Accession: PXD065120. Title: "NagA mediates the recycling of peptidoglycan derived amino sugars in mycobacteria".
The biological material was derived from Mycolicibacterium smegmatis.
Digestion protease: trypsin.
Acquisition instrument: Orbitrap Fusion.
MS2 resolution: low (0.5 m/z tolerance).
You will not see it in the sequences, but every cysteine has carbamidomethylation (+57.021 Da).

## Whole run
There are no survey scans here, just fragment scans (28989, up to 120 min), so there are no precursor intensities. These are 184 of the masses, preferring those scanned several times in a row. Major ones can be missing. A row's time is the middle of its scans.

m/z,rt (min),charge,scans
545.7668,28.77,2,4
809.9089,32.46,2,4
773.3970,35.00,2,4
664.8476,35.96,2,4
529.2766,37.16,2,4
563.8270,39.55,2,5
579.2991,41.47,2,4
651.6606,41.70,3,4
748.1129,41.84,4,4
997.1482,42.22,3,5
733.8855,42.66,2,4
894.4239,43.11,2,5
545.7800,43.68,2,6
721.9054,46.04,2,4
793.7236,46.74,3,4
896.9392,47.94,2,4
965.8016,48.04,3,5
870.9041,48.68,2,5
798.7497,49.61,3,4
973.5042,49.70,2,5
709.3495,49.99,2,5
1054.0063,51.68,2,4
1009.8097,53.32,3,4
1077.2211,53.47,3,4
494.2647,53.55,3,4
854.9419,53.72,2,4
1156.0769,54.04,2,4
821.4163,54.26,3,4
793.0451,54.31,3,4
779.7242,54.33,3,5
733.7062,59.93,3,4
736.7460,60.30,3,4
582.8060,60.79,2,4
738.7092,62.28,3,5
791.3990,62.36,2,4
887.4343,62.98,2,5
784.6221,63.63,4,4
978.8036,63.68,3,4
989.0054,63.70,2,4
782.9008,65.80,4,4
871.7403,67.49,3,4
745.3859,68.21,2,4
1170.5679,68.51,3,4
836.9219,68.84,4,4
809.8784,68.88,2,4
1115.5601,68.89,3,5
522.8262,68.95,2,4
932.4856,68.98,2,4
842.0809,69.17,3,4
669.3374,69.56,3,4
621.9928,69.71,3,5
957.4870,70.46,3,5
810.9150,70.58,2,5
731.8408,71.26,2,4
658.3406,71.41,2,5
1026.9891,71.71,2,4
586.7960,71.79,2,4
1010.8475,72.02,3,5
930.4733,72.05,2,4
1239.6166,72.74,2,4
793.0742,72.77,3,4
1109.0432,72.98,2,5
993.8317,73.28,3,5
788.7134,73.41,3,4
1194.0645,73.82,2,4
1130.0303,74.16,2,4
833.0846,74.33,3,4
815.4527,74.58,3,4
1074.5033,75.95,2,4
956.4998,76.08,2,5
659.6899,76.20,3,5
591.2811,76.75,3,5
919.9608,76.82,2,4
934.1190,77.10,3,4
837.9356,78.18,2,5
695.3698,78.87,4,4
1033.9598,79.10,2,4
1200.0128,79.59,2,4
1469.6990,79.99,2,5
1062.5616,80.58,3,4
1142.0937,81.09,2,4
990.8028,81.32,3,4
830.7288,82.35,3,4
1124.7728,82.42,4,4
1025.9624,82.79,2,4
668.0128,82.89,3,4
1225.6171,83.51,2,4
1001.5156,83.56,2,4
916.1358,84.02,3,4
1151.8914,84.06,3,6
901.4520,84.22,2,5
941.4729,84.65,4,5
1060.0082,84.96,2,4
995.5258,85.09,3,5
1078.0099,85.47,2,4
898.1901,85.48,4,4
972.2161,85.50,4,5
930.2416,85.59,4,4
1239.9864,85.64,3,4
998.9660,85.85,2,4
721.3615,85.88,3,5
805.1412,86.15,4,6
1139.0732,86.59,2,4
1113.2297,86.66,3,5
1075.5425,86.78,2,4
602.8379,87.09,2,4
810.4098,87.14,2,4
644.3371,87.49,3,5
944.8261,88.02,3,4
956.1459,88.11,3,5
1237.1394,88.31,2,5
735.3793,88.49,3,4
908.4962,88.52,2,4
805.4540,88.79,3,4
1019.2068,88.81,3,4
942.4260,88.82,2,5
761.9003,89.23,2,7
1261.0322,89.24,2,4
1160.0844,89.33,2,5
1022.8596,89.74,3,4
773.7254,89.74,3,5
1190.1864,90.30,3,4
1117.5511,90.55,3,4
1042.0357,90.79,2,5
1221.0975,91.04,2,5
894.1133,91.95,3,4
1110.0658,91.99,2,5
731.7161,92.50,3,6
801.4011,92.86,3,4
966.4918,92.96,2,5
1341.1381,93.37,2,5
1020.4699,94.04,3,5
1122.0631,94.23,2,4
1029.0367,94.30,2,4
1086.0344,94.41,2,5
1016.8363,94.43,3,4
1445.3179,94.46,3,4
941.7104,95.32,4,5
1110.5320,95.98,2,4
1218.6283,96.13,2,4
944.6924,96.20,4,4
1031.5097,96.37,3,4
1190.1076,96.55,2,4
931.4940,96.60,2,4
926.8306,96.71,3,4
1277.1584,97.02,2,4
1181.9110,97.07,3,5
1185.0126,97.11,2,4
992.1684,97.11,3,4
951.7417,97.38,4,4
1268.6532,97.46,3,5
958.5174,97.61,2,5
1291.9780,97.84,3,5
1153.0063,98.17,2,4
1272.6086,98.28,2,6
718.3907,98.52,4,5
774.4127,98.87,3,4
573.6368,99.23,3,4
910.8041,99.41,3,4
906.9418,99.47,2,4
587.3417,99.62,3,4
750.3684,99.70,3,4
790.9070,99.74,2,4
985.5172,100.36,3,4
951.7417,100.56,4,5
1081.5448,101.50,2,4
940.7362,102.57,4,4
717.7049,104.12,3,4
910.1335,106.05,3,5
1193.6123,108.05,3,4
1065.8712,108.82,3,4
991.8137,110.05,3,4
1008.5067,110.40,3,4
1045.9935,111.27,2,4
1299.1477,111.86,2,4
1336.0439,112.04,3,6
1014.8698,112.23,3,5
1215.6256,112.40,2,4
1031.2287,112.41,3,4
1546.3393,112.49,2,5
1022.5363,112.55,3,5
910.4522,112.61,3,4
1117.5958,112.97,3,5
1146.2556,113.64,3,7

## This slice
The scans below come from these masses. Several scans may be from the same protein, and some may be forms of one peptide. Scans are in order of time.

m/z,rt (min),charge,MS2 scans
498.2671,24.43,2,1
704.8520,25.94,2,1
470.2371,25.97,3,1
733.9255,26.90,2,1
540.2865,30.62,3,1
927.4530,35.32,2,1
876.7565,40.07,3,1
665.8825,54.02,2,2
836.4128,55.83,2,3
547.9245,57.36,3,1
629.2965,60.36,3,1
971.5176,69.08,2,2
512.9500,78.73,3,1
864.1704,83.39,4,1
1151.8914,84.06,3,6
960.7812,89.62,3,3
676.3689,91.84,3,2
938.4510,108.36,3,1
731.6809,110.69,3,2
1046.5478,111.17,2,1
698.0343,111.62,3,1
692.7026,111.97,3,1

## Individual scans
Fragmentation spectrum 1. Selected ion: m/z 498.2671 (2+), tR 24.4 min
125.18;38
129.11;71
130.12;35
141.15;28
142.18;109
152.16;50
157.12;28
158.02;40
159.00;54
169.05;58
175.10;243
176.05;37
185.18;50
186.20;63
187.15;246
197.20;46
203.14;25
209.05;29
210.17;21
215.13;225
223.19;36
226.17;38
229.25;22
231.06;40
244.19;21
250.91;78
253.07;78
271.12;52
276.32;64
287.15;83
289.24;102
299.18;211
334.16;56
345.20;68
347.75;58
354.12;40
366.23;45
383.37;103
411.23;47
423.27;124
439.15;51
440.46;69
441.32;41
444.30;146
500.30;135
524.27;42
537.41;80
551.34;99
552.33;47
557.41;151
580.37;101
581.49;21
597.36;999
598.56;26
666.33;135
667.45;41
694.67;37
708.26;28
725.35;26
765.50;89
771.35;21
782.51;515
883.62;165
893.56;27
Peak identities:
175.10: y1+
345.20: y3+
444.30: y4+
557.41: y5+
347.75: y6++
187.15: b2+
439.15: b4+
157.12: y1-H2O+
169.05: b2-H2O+
159.00: a2+
524.27: a5+
Candidate sequences:
* ADDHIVAVR: almost certain
From: Pyridoxal 5'-phosphate synthase subunit PdxT (pdxT, A0QWH0)

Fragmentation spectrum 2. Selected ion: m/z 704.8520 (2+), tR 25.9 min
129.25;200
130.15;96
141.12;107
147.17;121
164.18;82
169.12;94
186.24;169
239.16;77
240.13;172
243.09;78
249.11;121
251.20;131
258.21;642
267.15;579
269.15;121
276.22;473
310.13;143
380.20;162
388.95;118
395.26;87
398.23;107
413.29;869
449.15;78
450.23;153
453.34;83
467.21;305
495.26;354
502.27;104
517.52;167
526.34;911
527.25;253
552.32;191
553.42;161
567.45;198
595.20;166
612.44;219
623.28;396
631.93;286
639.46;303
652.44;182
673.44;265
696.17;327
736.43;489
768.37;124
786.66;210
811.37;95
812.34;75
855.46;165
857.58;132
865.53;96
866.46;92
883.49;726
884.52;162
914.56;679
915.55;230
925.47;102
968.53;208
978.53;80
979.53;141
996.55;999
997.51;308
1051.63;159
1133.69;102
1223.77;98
Peak identities:
147.17: y1+
276.22: y2+
413.29: y3+
526.34: y4+
673.44: y5+
786.66: y6+
857.58: y7+
914.56: y8+
1051.63: y9+
1223.77: y11+
612.44: y11++
186.24: b2+
243.09: b3+
495.26: b5+
552.32: b6+
623.28: b7+
736.43: b8+
883.49: b9+
996.55: b10+
1133.69: b11+
567.45: b11++
631.93: b12++
129.25: y1-H2O+
258.21: y2-H2O+
395.26: y3-H2O+
169.12: b2-NH3+
865.53: b9-H2O+
978.53: b10-H2O+
979.53: b10-NH3+
855.46: a9+
968.53: a10+
696.17: parent-H2O++
527.25: y4+ M+1
884.52: b9+ M+1
915.55: y8+ M+1
997.51: b10+ M+1
Candidate sequences:
* ANGDHGAIFLHEK: almost certain
From: Superoxide dismutase (MSMEG_6636, A0R6Q7)

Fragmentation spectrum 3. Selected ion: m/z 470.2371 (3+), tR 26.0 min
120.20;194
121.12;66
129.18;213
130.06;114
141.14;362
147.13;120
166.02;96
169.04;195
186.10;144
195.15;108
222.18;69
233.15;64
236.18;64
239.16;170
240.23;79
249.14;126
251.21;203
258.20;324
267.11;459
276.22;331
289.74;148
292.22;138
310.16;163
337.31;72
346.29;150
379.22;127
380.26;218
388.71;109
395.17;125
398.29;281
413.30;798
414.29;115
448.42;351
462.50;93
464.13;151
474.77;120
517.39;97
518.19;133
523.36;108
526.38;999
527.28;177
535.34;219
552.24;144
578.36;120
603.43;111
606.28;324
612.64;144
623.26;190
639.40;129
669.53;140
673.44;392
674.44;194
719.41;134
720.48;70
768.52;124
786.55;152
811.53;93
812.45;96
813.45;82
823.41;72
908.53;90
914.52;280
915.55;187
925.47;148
The same neutral mass as scan 2, at another charge and at about the same time. Shared peaks include that scan's y1+, y2+, y3+, y4+, y5+, y6+, y8+ and y11++.
Peak identities:
147.13: y1+
276.22: y2+
413.30: y3+
526.38: y4+
673.44: y5+
337.31: y5++
786.55: y6+
914.52: y8+
612.64: y11++
669.53: y12++
186.10: b2+
552.24: b6+
623.26: b7+
129.18: y1-H2O+
258.20: y2-H2O+
120.20: F immonium
414.29: y3+ M+1
527.28: y4+ M+1
674.44: y5+ M+1
915.55: y8+ M+1
Candidate sequences:
* ANGDHGAIFLHEK: almost certain
From: Superoxide dismutase (MSMEG_6636, A0R6Q7)

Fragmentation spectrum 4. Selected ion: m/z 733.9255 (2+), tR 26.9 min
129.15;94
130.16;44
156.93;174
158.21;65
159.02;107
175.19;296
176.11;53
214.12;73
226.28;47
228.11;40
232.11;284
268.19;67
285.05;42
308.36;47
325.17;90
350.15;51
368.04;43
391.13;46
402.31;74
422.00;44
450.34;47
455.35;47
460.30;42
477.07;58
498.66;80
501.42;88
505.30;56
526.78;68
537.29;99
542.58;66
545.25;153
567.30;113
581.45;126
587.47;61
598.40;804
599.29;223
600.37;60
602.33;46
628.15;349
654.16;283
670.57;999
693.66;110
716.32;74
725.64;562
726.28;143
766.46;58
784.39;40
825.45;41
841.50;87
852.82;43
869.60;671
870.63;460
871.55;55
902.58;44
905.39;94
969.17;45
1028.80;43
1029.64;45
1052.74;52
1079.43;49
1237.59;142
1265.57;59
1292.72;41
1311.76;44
Peak identities:
175.19: y1+
402.31: y3+
869.60: y7+
542.58: y9++
285.05: b2+
598.40: b5+
158.21: y1-NH3+
268.19: b2-NH3+
581.45: b5-NH3+
129.15: a1+
455.35: a4+
599.29: b5+ M+1
870.63: y7+ M+1
Candidate sequences:
* RQVVDPLKEQVR: highly likely
From: Acyl-CoA dehydrogenase (MSMEG_4826, A0R1P4)

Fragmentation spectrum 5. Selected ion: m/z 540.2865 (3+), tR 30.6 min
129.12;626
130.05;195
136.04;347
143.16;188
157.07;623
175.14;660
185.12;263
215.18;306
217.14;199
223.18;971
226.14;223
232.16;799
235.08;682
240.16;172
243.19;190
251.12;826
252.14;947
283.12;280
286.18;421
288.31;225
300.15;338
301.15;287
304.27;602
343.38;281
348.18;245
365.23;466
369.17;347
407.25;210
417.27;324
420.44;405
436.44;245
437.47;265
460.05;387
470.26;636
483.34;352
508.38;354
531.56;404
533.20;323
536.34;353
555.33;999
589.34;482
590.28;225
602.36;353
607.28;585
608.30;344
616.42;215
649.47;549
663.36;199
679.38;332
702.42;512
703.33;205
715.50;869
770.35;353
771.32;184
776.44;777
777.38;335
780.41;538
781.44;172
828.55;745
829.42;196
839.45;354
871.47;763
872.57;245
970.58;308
Peak identities:
175.14: y1+
369.17: y3+
185.12: y3++
470.26: y4+
607.28: y5+
770.35: y6+
871.47: y7+
436.44: y7++
970.58: y8+
251.12: b2+
407.25: b4+
536.34: b5+
649.47: b6+
223.18: a2+
136.04: Y immonium
771.32: y6+ M+1
872.57: y7+ M+1
Candidate sequences:
* HLGVELVTYHTGHR: almost certain
From: Dihydroxyacetone kinase (MSMEG_2402, A0QV04)

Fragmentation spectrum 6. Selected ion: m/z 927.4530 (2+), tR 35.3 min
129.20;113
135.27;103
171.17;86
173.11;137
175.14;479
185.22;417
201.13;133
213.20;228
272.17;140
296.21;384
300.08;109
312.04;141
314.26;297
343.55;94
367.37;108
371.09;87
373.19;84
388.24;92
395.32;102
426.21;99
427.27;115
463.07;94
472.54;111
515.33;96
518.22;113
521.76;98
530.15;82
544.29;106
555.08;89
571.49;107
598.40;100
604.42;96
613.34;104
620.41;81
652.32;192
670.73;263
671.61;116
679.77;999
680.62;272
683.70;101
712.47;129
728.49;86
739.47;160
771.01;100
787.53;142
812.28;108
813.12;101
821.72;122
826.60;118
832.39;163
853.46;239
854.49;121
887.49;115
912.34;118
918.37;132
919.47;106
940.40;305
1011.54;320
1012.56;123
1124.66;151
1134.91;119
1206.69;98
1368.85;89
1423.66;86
Peak identities:
175.14: y1+
426.21: y3+
652.32: y5+
739.47: y6+
853.46: y7+
940.40: y8+
1011.54: y9+
1124.66: y10+
620.41: y11++
771.01: y14++
213.20: b2+
314.26: b3+
1423.66: y13-H2O+
296.21: b3-H2O+
395.32: b4-H2O+
185.22: a2+
712.47: b7-H2O+ or y13-H2O++
918.37: parent-H2O++
854.49: y7+ M+1
1012.56: y9+ M+1
Candidate sequences:
* IVTVSDDIASNSPENHR: almost certain
From: L-erythrulose 1-kinase (lerK, A0R758)

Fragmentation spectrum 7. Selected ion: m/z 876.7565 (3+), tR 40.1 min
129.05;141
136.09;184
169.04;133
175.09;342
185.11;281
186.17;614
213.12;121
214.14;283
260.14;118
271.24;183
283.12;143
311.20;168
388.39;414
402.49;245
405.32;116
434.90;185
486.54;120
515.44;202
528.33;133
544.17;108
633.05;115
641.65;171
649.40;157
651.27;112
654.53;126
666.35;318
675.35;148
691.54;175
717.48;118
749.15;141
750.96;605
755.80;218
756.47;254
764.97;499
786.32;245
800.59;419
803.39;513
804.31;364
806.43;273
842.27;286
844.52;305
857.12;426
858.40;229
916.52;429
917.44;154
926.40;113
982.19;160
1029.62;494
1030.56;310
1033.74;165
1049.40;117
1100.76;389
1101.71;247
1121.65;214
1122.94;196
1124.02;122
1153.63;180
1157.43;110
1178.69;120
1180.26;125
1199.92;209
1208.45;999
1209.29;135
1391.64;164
Peak identities:
175.09: y1+
388.39: y3+
666.35: y5+
803.39: y6+
402.49: y6++
916.52: y7+
1029.62: y8+
515.44: y8++
1100.76: y9+
691.54: y12++
1122.94: y19++
749.15: y19+++
1208.45: y21++
214.14: b2+
271.24: b3+
1391.64: b13+
764.97: b14++
800.59: b15++
857.12: b16++
982.19: b18++
186.17: a2+
755.80: y13++ or b14-H2O++
136.09: Y immonium
917.44: y7+ M+1
1030.56: y8+ M+1
1101.71: y9+ M+1
Candidate sequences:
* NVGLYGERDNEGSHALIHYDNVR: almost certain
From: Acyl-CoA dehydrogenase (MSMEG_4826, A0R1P4)

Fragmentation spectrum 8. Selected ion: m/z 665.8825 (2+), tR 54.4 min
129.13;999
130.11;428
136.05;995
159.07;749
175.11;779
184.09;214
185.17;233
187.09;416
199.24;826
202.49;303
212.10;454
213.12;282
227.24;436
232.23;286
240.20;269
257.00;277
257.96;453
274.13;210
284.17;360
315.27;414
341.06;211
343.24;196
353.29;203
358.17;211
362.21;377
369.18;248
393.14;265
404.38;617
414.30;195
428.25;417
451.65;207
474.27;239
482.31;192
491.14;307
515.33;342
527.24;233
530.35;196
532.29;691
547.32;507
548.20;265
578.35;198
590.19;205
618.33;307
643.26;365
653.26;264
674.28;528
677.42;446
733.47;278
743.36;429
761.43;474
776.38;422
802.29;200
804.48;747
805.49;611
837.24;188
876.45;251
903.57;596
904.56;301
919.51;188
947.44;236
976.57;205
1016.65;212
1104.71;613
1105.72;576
Peak identities:
362.21: y4+
491.14: y5+
590.19: y6+
677.42: y7+
776.38: y8+
976.57: y10+
1104.71: y12+
227.24: b2+
284.17: b3+
129.13: y1-H2O+
274.13: y3-NH3+
474.27: y5-NH3+
199.24: a2+
Candidate sequences:
* LLGATVVSVEAGSK: almost certain
From: Tryptophan synthase beta chain (trpB, I7G1G4)

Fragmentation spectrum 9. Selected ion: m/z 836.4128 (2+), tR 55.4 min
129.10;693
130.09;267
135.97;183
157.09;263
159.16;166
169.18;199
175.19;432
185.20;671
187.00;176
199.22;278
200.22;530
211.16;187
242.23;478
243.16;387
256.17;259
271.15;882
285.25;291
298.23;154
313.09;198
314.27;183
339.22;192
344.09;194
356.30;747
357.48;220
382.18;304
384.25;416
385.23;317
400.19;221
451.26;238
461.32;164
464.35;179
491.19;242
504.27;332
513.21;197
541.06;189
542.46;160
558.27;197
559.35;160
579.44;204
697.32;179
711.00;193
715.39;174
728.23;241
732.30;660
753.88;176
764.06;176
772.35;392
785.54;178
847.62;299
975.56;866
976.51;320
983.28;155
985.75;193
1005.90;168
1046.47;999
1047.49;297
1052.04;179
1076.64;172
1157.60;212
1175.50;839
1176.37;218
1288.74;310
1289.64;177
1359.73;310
Peak identities:
175.19: y1+
504.27: y4+
732.30: y6+
847.62: y7+
975.56: y9+
1046.47: y10+
1175.50: y11+
1288.74: y12+
1359.73: y13+
185.20: b2+
242.23: b3+
313.09: b4+
384.25: b5+
697.32: b8+
715.39: y6-NH3+
1157.60: y11-H2O+
285.25: a4+
356.30: a5+
157.09: a2+ or y1-H2O+
976.51: y9+ M+1
1047.49: y10+ M+1
1176.37: y11+ M+1
1289.64: y12+ M+1
Candidate sequences:
* IAGAAIEAGADLDEAER: almost certain
From: L-erythrulose 1-kinase (lerK, A0R758)

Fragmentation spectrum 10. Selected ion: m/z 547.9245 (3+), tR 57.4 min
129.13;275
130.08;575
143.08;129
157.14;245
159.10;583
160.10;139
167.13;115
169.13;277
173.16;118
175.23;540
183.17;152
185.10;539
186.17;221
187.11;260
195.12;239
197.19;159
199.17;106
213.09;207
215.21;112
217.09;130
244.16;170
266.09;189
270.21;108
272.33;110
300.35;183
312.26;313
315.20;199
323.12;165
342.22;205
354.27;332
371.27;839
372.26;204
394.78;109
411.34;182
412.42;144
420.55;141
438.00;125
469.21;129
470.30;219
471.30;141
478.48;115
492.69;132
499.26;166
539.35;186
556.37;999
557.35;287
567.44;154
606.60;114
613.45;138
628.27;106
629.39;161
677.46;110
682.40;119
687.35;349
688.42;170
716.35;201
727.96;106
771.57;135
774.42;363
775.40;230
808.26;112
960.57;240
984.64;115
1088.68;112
Peak identities:
175.23: y1+
371.27: y3+
499.26: y4+
556.37: y5+
687.35: y6+
774.42: y7+
960.57: y8+
1088.68: y9+
613.45: y10++
213.09: b2+
682.40: b6+
478.48: b8++
157.14: y1-H2O+
354.27: y3-NH3+
539.35: y5-NH3+
195.12: b2-H2O+
469.21: b8-H2O++
185.10: a2+
159.10: W immonium
372.26: y3+ M+1
557.35: y5+ M+1
688.42: y6+ M+1
775.40: y7+ M+1
Candidate sequences:
* DPFGHQWSMGQPVR: almost certain
From: Glyoxalase/bleomycin resistance protein/dioxygenase (MSMEI_5530, I7FL00)

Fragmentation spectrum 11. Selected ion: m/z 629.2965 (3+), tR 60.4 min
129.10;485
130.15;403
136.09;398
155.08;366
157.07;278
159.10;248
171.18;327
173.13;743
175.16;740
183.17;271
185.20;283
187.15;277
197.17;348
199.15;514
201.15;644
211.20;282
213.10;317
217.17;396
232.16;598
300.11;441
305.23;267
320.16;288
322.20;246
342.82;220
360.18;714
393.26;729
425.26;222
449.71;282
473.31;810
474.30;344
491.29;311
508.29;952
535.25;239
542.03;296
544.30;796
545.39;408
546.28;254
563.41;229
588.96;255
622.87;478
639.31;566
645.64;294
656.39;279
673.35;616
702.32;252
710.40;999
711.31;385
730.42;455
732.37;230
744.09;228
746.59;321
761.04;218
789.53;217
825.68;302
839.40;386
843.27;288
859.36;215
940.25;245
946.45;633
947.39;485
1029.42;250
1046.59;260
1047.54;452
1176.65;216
Peak identities:
175.16: y1+
322.20: y2+
393.26: y3+
197.17: y3++
508.29: y4+
639.31: y5+
320.16: y5++
710.40: y6+
839.40: y7+
843.27: y14++
201.15: b2+
730.42: b6+
946.45: b8+
1047.54: b9+
1176.65: b10+
588.96: b10++
157.07: y1-H2O+
305.23: y2-NH3+
173.13: a2+
136.09: Y immonium
711.31: y6+ M+1
947.39: b8+ M+1
Candidate sequences:
* AEYRPITDTEAMDAFR: almost certain
From: Tryptophan synthase beta chain (trpB, I7G1G4)

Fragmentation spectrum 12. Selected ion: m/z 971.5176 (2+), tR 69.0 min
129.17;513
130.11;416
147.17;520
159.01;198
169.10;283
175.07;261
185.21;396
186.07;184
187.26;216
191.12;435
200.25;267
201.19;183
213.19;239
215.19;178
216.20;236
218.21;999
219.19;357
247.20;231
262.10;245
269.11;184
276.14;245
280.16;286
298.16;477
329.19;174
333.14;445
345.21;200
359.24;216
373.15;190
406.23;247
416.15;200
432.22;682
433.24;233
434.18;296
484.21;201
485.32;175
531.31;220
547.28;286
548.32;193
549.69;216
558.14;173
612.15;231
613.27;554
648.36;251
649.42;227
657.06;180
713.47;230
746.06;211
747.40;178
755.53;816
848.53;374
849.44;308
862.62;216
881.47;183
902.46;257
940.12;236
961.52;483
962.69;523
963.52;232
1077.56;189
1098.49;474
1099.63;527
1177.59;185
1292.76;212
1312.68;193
Peak identities:
147.17: y1+
218.21: y2+
432.22: y4+
547.28: y5+
648.36: y6+
747.40: y7+
848.53: y8+
961.52: y9+
1098.49: y10+
1312.68: y12+
657.06: y12++
862.62: y17++
276.14: b3+
434.18: b5+
531.31: b6+
129.17: y1-H2O+
416.15: b5-H2O+
1177.59: b12-H2O+
191.12: a2+
406.23: a5+
333.14: y3+ or b4+
962.69: parent-H2O++
433.24: y4+ M+1
Candidate sequences:
* AFGGTPVTIHLTVTDVDAK: almost certain
From: Glyoxalase/bleomycin resistance protein/dioxygenase (MSMEI_5530, I7FL00)

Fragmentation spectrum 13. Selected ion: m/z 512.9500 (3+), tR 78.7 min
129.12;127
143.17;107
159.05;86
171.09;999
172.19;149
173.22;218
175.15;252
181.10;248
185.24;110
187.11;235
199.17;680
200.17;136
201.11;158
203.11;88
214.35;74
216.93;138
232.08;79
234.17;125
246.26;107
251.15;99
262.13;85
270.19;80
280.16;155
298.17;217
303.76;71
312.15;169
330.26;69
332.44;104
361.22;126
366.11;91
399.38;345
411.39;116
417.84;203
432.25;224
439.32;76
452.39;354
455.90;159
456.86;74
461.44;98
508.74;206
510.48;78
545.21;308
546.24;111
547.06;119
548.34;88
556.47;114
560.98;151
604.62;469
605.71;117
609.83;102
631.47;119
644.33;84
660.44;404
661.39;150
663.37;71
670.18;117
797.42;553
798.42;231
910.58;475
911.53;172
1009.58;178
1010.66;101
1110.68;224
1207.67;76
Peak identities:
175.15: y1+
361.22: y2+
432.25: y3+
216.93: y3++
545.21: y4+
660.44: y5+
797.42: y6+
399.38: y6++
910.58: y7+
455.90: y7++
1009.58: y8+
1110.68: y9+
1207.67: y10+
604.62: y10++
670.18: y11++
199.17: b2+
330.26: b3+
214.35: b4++
439.32: b8++
312.15: b3-H2O+
171.09: a2+
181.10: y2++ or b2-H2O+
159.05: W immonium
546.24: y4+ M+1
661.39: y5+ M+1
798.42: y6+ M+1
911.53: y7+ M+1
1010.66: y8+ M+1
Candidate sequences:
* VVMPTVLHDIAWR: almost certain
From: Acyl-CoA dehydrogenase (MSMEG_4826, A0R1P4)

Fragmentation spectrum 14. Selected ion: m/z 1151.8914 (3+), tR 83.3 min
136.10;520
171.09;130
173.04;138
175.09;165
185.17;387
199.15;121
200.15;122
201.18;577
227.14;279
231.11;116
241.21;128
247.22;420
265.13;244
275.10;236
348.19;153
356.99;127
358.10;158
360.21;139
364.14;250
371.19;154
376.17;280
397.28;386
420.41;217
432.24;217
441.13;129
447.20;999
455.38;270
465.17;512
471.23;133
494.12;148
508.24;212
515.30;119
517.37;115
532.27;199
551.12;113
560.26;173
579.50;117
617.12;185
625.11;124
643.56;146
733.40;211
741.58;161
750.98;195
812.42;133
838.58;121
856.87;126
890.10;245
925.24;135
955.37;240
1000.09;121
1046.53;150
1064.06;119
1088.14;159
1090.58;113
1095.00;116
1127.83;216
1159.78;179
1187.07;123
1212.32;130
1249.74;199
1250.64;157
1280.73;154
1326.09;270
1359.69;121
Peak identities:
371.19: y3+
508.24: y4+
1249.74: y11+
955.37: y17++
201.18: b2+
364.14: b3+
465.17: b4+
1046.53: b18++
733.40: y6-NH3+
447.20: b4-H2O+
560.26: b5-H2O+
173.04: a2+
136.10: Y immonium
1250.64: y11+ M+1
Candidate sequences:
* AEYTLPELDYDYAALEPHISGQINEIHHSK: highly likely
From: Superoxide dismutase (MSMEG_6636, A0R6Q7)

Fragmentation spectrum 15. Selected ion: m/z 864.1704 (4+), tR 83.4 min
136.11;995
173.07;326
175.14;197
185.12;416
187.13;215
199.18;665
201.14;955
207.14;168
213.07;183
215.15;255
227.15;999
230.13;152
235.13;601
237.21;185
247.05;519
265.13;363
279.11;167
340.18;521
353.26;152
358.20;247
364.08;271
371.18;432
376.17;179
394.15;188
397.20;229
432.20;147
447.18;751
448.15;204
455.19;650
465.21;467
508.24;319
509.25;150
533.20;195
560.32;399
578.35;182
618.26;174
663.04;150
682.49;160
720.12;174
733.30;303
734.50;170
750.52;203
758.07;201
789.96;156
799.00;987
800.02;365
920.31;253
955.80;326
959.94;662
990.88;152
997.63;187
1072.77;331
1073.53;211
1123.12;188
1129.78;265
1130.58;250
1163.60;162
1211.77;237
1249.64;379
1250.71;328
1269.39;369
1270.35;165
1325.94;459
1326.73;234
The same neutral mass as scan 14, at another charge and at about the same time. The peaks in common include scan 14's b2+, b3+, b4+, y3+, y4+, y11+ and y17++.
Peak identities:
371.18: y3+
508.24: y4+
1249.64: y11+
799.00: y14++
955.80: y17++
990.88: y18++
1072.77: y19++
1211.77: y21++
1269.39: y22++
1325.94: y23++
201.14: b2+
364.08: b3+
465.21: b4+
578.35: b5+
353.26: y3-H2O+
447.18: b4-H2O+
560.32: b5-H2O+
173.07: a2+
750.52: y6+ or y13++
920.31: y16++ or b16-H2O++
136.11: Y immonium
448.15: b4-H2O+ M+1
1250.71: y11+ M+1
Candidate sequences:
* AEYTLPELDYDYAALEPHISGQINEIHHSK: almost certain
From: Superoxide dismutase (MSMEG_6636, A0R6Q7)

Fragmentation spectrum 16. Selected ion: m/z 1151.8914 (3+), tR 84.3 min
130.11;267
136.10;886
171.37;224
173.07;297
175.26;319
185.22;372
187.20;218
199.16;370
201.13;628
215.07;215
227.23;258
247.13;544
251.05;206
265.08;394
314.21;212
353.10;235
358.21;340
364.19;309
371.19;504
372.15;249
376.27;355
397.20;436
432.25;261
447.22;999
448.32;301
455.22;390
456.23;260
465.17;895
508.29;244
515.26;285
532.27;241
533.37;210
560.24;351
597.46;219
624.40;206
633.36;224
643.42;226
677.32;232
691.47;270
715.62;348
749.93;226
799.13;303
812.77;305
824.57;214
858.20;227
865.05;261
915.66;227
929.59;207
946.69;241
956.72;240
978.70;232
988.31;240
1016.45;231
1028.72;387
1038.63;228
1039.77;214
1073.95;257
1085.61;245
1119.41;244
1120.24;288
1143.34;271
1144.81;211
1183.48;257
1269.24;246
Same precursor as scan 14. Shared peaks include that scan's b2+, b3+, b4+, y3+ and y4+.
Peak identities:
371.19: y3+
508.29: y4+
799.13: y14++
715.62: y19+++
1269.24: y22++
201.13: b2+
364.19: b3+
465.17: b4+
865.05: b15++
929.59: b16++
1028.72: b27+++
130.11: y1-NH3+
946.69: y17-H2O++
447.22: b4-H2O+
560.24: b5-H2O+
173.07: a2+
136.10: Y immonium
448.32: b4-H2O+ M+1
Candidate sequences:
* AEYTLPELDYDYAALEPHISGQINEIHHSK: highly likely
From: Superoxide dismutase (MSMEG_6636, A0R6Q7)

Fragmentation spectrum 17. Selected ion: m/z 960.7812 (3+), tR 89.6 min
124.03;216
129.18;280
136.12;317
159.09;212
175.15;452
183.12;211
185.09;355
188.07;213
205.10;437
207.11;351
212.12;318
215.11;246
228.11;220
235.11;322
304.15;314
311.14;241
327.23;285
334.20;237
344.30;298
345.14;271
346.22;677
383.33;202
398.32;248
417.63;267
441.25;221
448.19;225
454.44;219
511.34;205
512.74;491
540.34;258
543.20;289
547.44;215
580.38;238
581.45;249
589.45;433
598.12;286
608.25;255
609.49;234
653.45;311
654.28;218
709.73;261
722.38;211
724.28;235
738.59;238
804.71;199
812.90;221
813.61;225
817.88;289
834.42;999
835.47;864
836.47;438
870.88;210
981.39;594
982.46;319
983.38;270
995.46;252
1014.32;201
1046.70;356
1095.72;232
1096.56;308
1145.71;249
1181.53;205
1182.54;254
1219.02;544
Peak identities:
175.15: y1+
346.22: y3+
608.25: y5+
834.42: y7+
981.39: y8+
1096.56: y9+
398.32: b3+
235.11: b4++
540.34: b5+
653.45: b6+
327.23: b6++
512.74: b10++
215.11: y2-NH3+
441.25: a4+
982.46: y8+ M+1
Candidate sequences:
* IM(ox)HAALSINGSTVMLNDDFPEFDNGR: almost certain
From: Glyoxalase/bleomycin resistance protein/dioxygenase (MSMEI_5530, I7FL00)

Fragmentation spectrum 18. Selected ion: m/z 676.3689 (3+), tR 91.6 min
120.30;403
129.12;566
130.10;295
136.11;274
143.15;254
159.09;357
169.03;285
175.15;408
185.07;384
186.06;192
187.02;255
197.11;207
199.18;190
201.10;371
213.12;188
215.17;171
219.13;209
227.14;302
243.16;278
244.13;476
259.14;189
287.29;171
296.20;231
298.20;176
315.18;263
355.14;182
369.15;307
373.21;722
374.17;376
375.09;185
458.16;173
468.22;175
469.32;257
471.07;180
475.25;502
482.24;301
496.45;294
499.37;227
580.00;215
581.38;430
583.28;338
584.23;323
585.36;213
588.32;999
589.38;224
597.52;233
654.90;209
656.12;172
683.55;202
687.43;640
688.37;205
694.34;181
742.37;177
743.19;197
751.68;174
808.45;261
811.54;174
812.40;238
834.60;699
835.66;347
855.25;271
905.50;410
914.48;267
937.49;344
Peak identities:
175.15: y1+
475.25: y4+
588.32: y5+
687.43: y6+
834.60: y7+
905.50: y8+
197.11: b2+
468.22: b5+
581.38: b6+
694.34: b7+
808.45: b9+
937.49: b10+
469.32: b10++
597.52: b13++
812.40: b17++
259.14: y2-NH3+
589.38: y5+ M+1
688.37: y6+ M+1
835.66: y7+ M+1
Candidate sequences:
* VPAEALLGGEGQAFVIAQTR: almost certain
From: Acyl-CoA dehydrogenase (MSMEG_4826, A0R1P4)

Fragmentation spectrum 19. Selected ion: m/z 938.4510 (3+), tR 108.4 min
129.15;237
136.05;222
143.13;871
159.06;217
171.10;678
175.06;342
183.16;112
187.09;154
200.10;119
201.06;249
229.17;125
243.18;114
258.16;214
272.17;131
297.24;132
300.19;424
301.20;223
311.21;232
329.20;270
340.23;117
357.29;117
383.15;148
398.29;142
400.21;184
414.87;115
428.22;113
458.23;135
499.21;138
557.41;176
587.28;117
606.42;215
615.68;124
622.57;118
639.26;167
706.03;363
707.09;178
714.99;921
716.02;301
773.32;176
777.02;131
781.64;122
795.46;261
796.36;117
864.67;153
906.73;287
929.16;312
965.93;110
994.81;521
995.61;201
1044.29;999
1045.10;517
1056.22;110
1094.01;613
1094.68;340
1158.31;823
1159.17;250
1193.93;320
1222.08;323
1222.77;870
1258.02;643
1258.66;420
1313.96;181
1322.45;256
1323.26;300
Peak identities:
175.06: y1+
639.26: y5+
795.46: y6+
398.29: y6++
714.99: y11++
864.67: y14++
929.16: y15++
994.81: y16++
1044.29: y17++
1094.01: y18++
1158.31: y19++
1193.93: y20++
1222.08: y21++
1258.02: y22++
1322.45: y23++
171.10: b2+
300.19: b3+
428.22: b5+
499.21: b6+
458.23: y4-H2O+
143.13: a2+
272.17: a3+
400.21: a5+
136.05: Y immonium
159.06: W immonium
796.36: y6+ M+1
Candidate sequences:
* AVEAGAEVVMELADQFWGDRYGMLR: almost certain
From: Glyoxalase/bleomycin resistance protein/dioxygenase (MSMEI_5530, I7FL00)

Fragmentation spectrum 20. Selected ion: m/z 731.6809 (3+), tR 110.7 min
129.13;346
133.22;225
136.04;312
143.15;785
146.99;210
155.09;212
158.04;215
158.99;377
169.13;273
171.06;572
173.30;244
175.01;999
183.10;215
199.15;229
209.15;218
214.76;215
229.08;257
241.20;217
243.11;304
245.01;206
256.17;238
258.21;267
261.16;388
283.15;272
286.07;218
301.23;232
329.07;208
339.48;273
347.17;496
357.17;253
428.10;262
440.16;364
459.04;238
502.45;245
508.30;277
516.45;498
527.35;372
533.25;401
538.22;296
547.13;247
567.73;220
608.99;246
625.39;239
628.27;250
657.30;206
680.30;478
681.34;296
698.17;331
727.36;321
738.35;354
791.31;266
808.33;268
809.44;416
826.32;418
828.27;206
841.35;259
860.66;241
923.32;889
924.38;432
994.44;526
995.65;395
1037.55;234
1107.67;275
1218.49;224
Compared with scan 19, this peptide measures about 620.31 Da lighter. Shared peaks include scan 19's b2+, b5+ and y1+.
Peak identities:
175.01: y1+
347.17: y3+
533.25: y4+
680.30: y5+
808.33: y6+
923.32: y7+
994.44: y8+
171.06: b2+
428.10: b5+
214.76: b5++
628.27: b7+
727.36: b8+
826.32: b9+
158.04: y1-NH3+
329.07: y3-H2O+
791.31: y6-NH3+
1218.49: y10-H2O+
143.15: a2+
158.99: W immonium
924.38: y7+ M+1
Candidate sequences:
* AVEAGAEVVMELADQFWGDR: almost certain
From: Glyoxalase/bleomycin resistance protein/dioxygenase (MSMEI_5530, I7FL00)

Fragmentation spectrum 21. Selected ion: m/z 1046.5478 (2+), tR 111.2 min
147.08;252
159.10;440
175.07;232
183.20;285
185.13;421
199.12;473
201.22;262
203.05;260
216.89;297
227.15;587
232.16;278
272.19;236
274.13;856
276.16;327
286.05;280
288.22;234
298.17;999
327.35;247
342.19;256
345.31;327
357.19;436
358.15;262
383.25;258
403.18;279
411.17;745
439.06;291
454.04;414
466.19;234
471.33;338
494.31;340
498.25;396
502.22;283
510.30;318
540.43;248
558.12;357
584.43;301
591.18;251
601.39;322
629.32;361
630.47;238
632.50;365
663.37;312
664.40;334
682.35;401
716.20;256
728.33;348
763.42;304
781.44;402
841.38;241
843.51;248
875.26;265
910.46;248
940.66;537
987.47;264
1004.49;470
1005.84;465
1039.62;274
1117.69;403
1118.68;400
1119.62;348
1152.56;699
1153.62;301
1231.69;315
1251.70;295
Peak identities:
147.08: y1+
276.16: y2+
682.35: y6+
781.44: y7+
910.46: y8+
1039.62: y9+
1152.56: y10+
1251.70: y11+
841.38: b8+
185.13: a2+
439.06: y3+ or b4+
510.30: y4+ or b5+
940.66: b9+ or y17++
1153.62: y10+ M+1
Candidate sequences:
* LVPEALM(ox)AVIEEVTAAYEK: almost certain
From: Tryptophan synthase beta chain (trpB, I7G1G4)

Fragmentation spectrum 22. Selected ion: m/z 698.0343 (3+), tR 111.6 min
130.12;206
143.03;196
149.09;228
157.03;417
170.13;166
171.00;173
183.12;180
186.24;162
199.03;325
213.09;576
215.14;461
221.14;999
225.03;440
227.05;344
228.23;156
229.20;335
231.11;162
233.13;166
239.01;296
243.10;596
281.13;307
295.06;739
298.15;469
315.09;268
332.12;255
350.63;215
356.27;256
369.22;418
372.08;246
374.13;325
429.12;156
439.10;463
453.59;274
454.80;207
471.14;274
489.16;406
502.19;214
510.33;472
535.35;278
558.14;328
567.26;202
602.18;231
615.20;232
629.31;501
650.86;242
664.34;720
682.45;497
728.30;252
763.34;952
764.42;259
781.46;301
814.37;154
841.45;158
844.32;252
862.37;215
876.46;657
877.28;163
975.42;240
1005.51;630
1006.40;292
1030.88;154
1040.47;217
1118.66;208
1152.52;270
The same neutral mass as scan 21, in a different charge state and at about the same time. Shared peaks include that scan's b8+, y6+, y7+ and y10+.
Peak identities:
439.10: y3+
682.45: y6+
781.46: y7+
1152.52: y10+
213.09: b2+
841.45: b8+
471.14: b9++
130.12: y1-NH3+
510.33: y4+ or b5+
Candidate sequences:
* LVPEALM(ox)AVIEEVTAAYEK: highly likely
From: Tryptophan synthase beta chain (trpB, I7G1G4)

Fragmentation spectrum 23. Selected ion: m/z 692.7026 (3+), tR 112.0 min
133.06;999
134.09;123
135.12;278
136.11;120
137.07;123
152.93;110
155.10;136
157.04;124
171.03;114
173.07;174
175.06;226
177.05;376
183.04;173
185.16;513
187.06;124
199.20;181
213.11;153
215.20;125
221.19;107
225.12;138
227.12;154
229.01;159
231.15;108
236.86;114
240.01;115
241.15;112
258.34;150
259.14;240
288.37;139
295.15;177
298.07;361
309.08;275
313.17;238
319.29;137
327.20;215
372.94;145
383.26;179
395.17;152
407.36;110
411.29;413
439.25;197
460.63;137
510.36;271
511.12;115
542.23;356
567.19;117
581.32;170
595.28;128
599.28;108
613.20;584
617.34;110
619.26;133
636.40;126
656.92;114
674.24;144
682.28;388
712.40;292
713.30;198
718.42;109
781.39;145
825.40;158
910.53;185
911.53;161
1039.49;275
Against scan 21, the neutral mass is about 16.00 Da lighter. The peaks in common include scan 21's y6+, y7+, y8+ and y9+. Shifted by that mass: scan 21's b8+ to 825.40.
Peak identities:
581.32: y5+
682.28: y6+
781.39: y7+
910.53: y8+
1039.49: y9+
213.11: b2+
825.40: b8+
259.14: y2-NH3+
185.16: a2+
411.29: a4+
439.25: y3+ or b4+
510.36: b5+ or y4+
136.11: Y immonium
Candidate sequences:
* LVPEALMAVIEEVTAAYEK: almost certain
From: Tryptophan synthase beta chain (trpB, I7G1G4)

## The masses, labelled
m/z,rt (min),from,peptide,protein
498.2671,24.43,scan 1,ADDHIVAVR,pdxT
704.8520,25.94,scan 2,ANGDHGAIFLHEK,Superoxide dismutase (A0R6Q7)
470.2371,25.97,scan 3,ANGDHGAIFLHEK,Superoxide dismutase (A0R6Q7)
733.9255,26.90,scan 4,RQVVDPLKEQVR,Acyl-CoA dehydrogenase (A0R1P4)
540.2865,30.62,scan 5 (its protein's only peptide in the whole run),HLGVELVTYHTGHR,Dihydroxyacetone kinase (A0QV04) (rests on one peptide)
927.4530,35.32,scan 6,IVTVSDDIASNSPENHR,lerK
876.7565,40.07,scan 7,NVGLYGERDNEGSHALIHYDNVR,Acyl-CoA dehydrogenase (A0R1P4)
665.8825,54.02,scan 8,LLGATVVSVEAGSK,trpB
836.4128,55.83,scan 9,IAGAAIEAGADLDEAER,lerK
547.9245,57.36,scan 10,DPFGHQWSMGQPVR,Glyoxalase/bleomycin resistance protein/dioxygenase (I7FL00)
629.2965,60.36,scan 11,AEYRPITDTEAMDAFR,trpB
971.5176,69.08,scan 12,AFGGTPVTIHLTVTDVDAK,Glyoxalase/bleomycin resistance protein/dioxygenase (I7FL00)
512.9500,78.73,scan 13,VVMPTVLHDIAWR,Acyl-CoA dehydrogenase (A0R1P4)
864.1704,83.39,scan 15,AEYTLPELDYDYAALEPHISGQINEIHHSK,Superoxide dismutase (A0R6Q7)
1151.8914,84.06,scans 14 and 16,AEYTLPELDYDYAALEPHISGQINEIHHSK,Superoxide dismutase (A0R6Q7)
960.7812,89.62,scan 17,IM(ox)HAALSINGSTVMLNDDFPEFDNGR,Glyoxalase/bleomycin resistance protein/dioxygenase (I7FL00)
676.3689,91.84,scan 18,VPAEALLGGEGQAFVIAQTR,Acyl-CoA dehydrogenase (A0R1P4)
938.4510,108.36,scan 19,AVEAGAEVVMELADQFWGDRYGMLR,Glyoxalase/bleomycin resistance protein/dioxygenase (I7FL00)
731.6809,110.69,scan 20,AVEAGAEVVMELADQFWGDR,Glyoxalase/bleomycin resistance protein/dioxygenase (I7FL00)
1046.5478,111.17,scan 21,LVPEALM(ox)AVIEEVTAAYEK,trpB
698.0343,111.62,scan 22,LVPEALM(ox)AVIEEVTAAYEK,trpB
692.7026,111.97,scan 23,LVPEALMAVIEEVTAAYEK,trpB

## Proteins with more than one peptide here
- Scans 2, 3, 14, 15 and 16: 2 peptides of Superoxide dismutase (MSMEG_6636, A0R6Q7). These scans cover residues 2-31 and 52-64 of its 206 residues.
- Scans 4, 7, 13 and 18: 4 peptides of Acyl-CoA dehydrogenase (MSMEG_4826, A0R1P4). These scans cover residues 46-57, 211-253 and 339-351 of its 433 residues.
- Scans 6 and 9: 2 peptides of L-erythrulose 1-kinase (lerK, A0R758). These scans cover residues 128-144 and 158-174 of its 571 residues.
- Scans 8, 11, 21, 22 and 23: 3 peptides of Tryptophan synthase beta chain (trpB, I7G1G4). These scans cover residues 37-55, 173-186 and 344-359 of its 425 residues.
- Scans 10, 12, 17, 19 and 20: 5 peptides of Glyoxalase/bleomycin resistance protein/dioxygenase (MSMEI_5530, I7FL00). These scans cover residues 44-69, 75-93 and 97-135 of its 151 residues.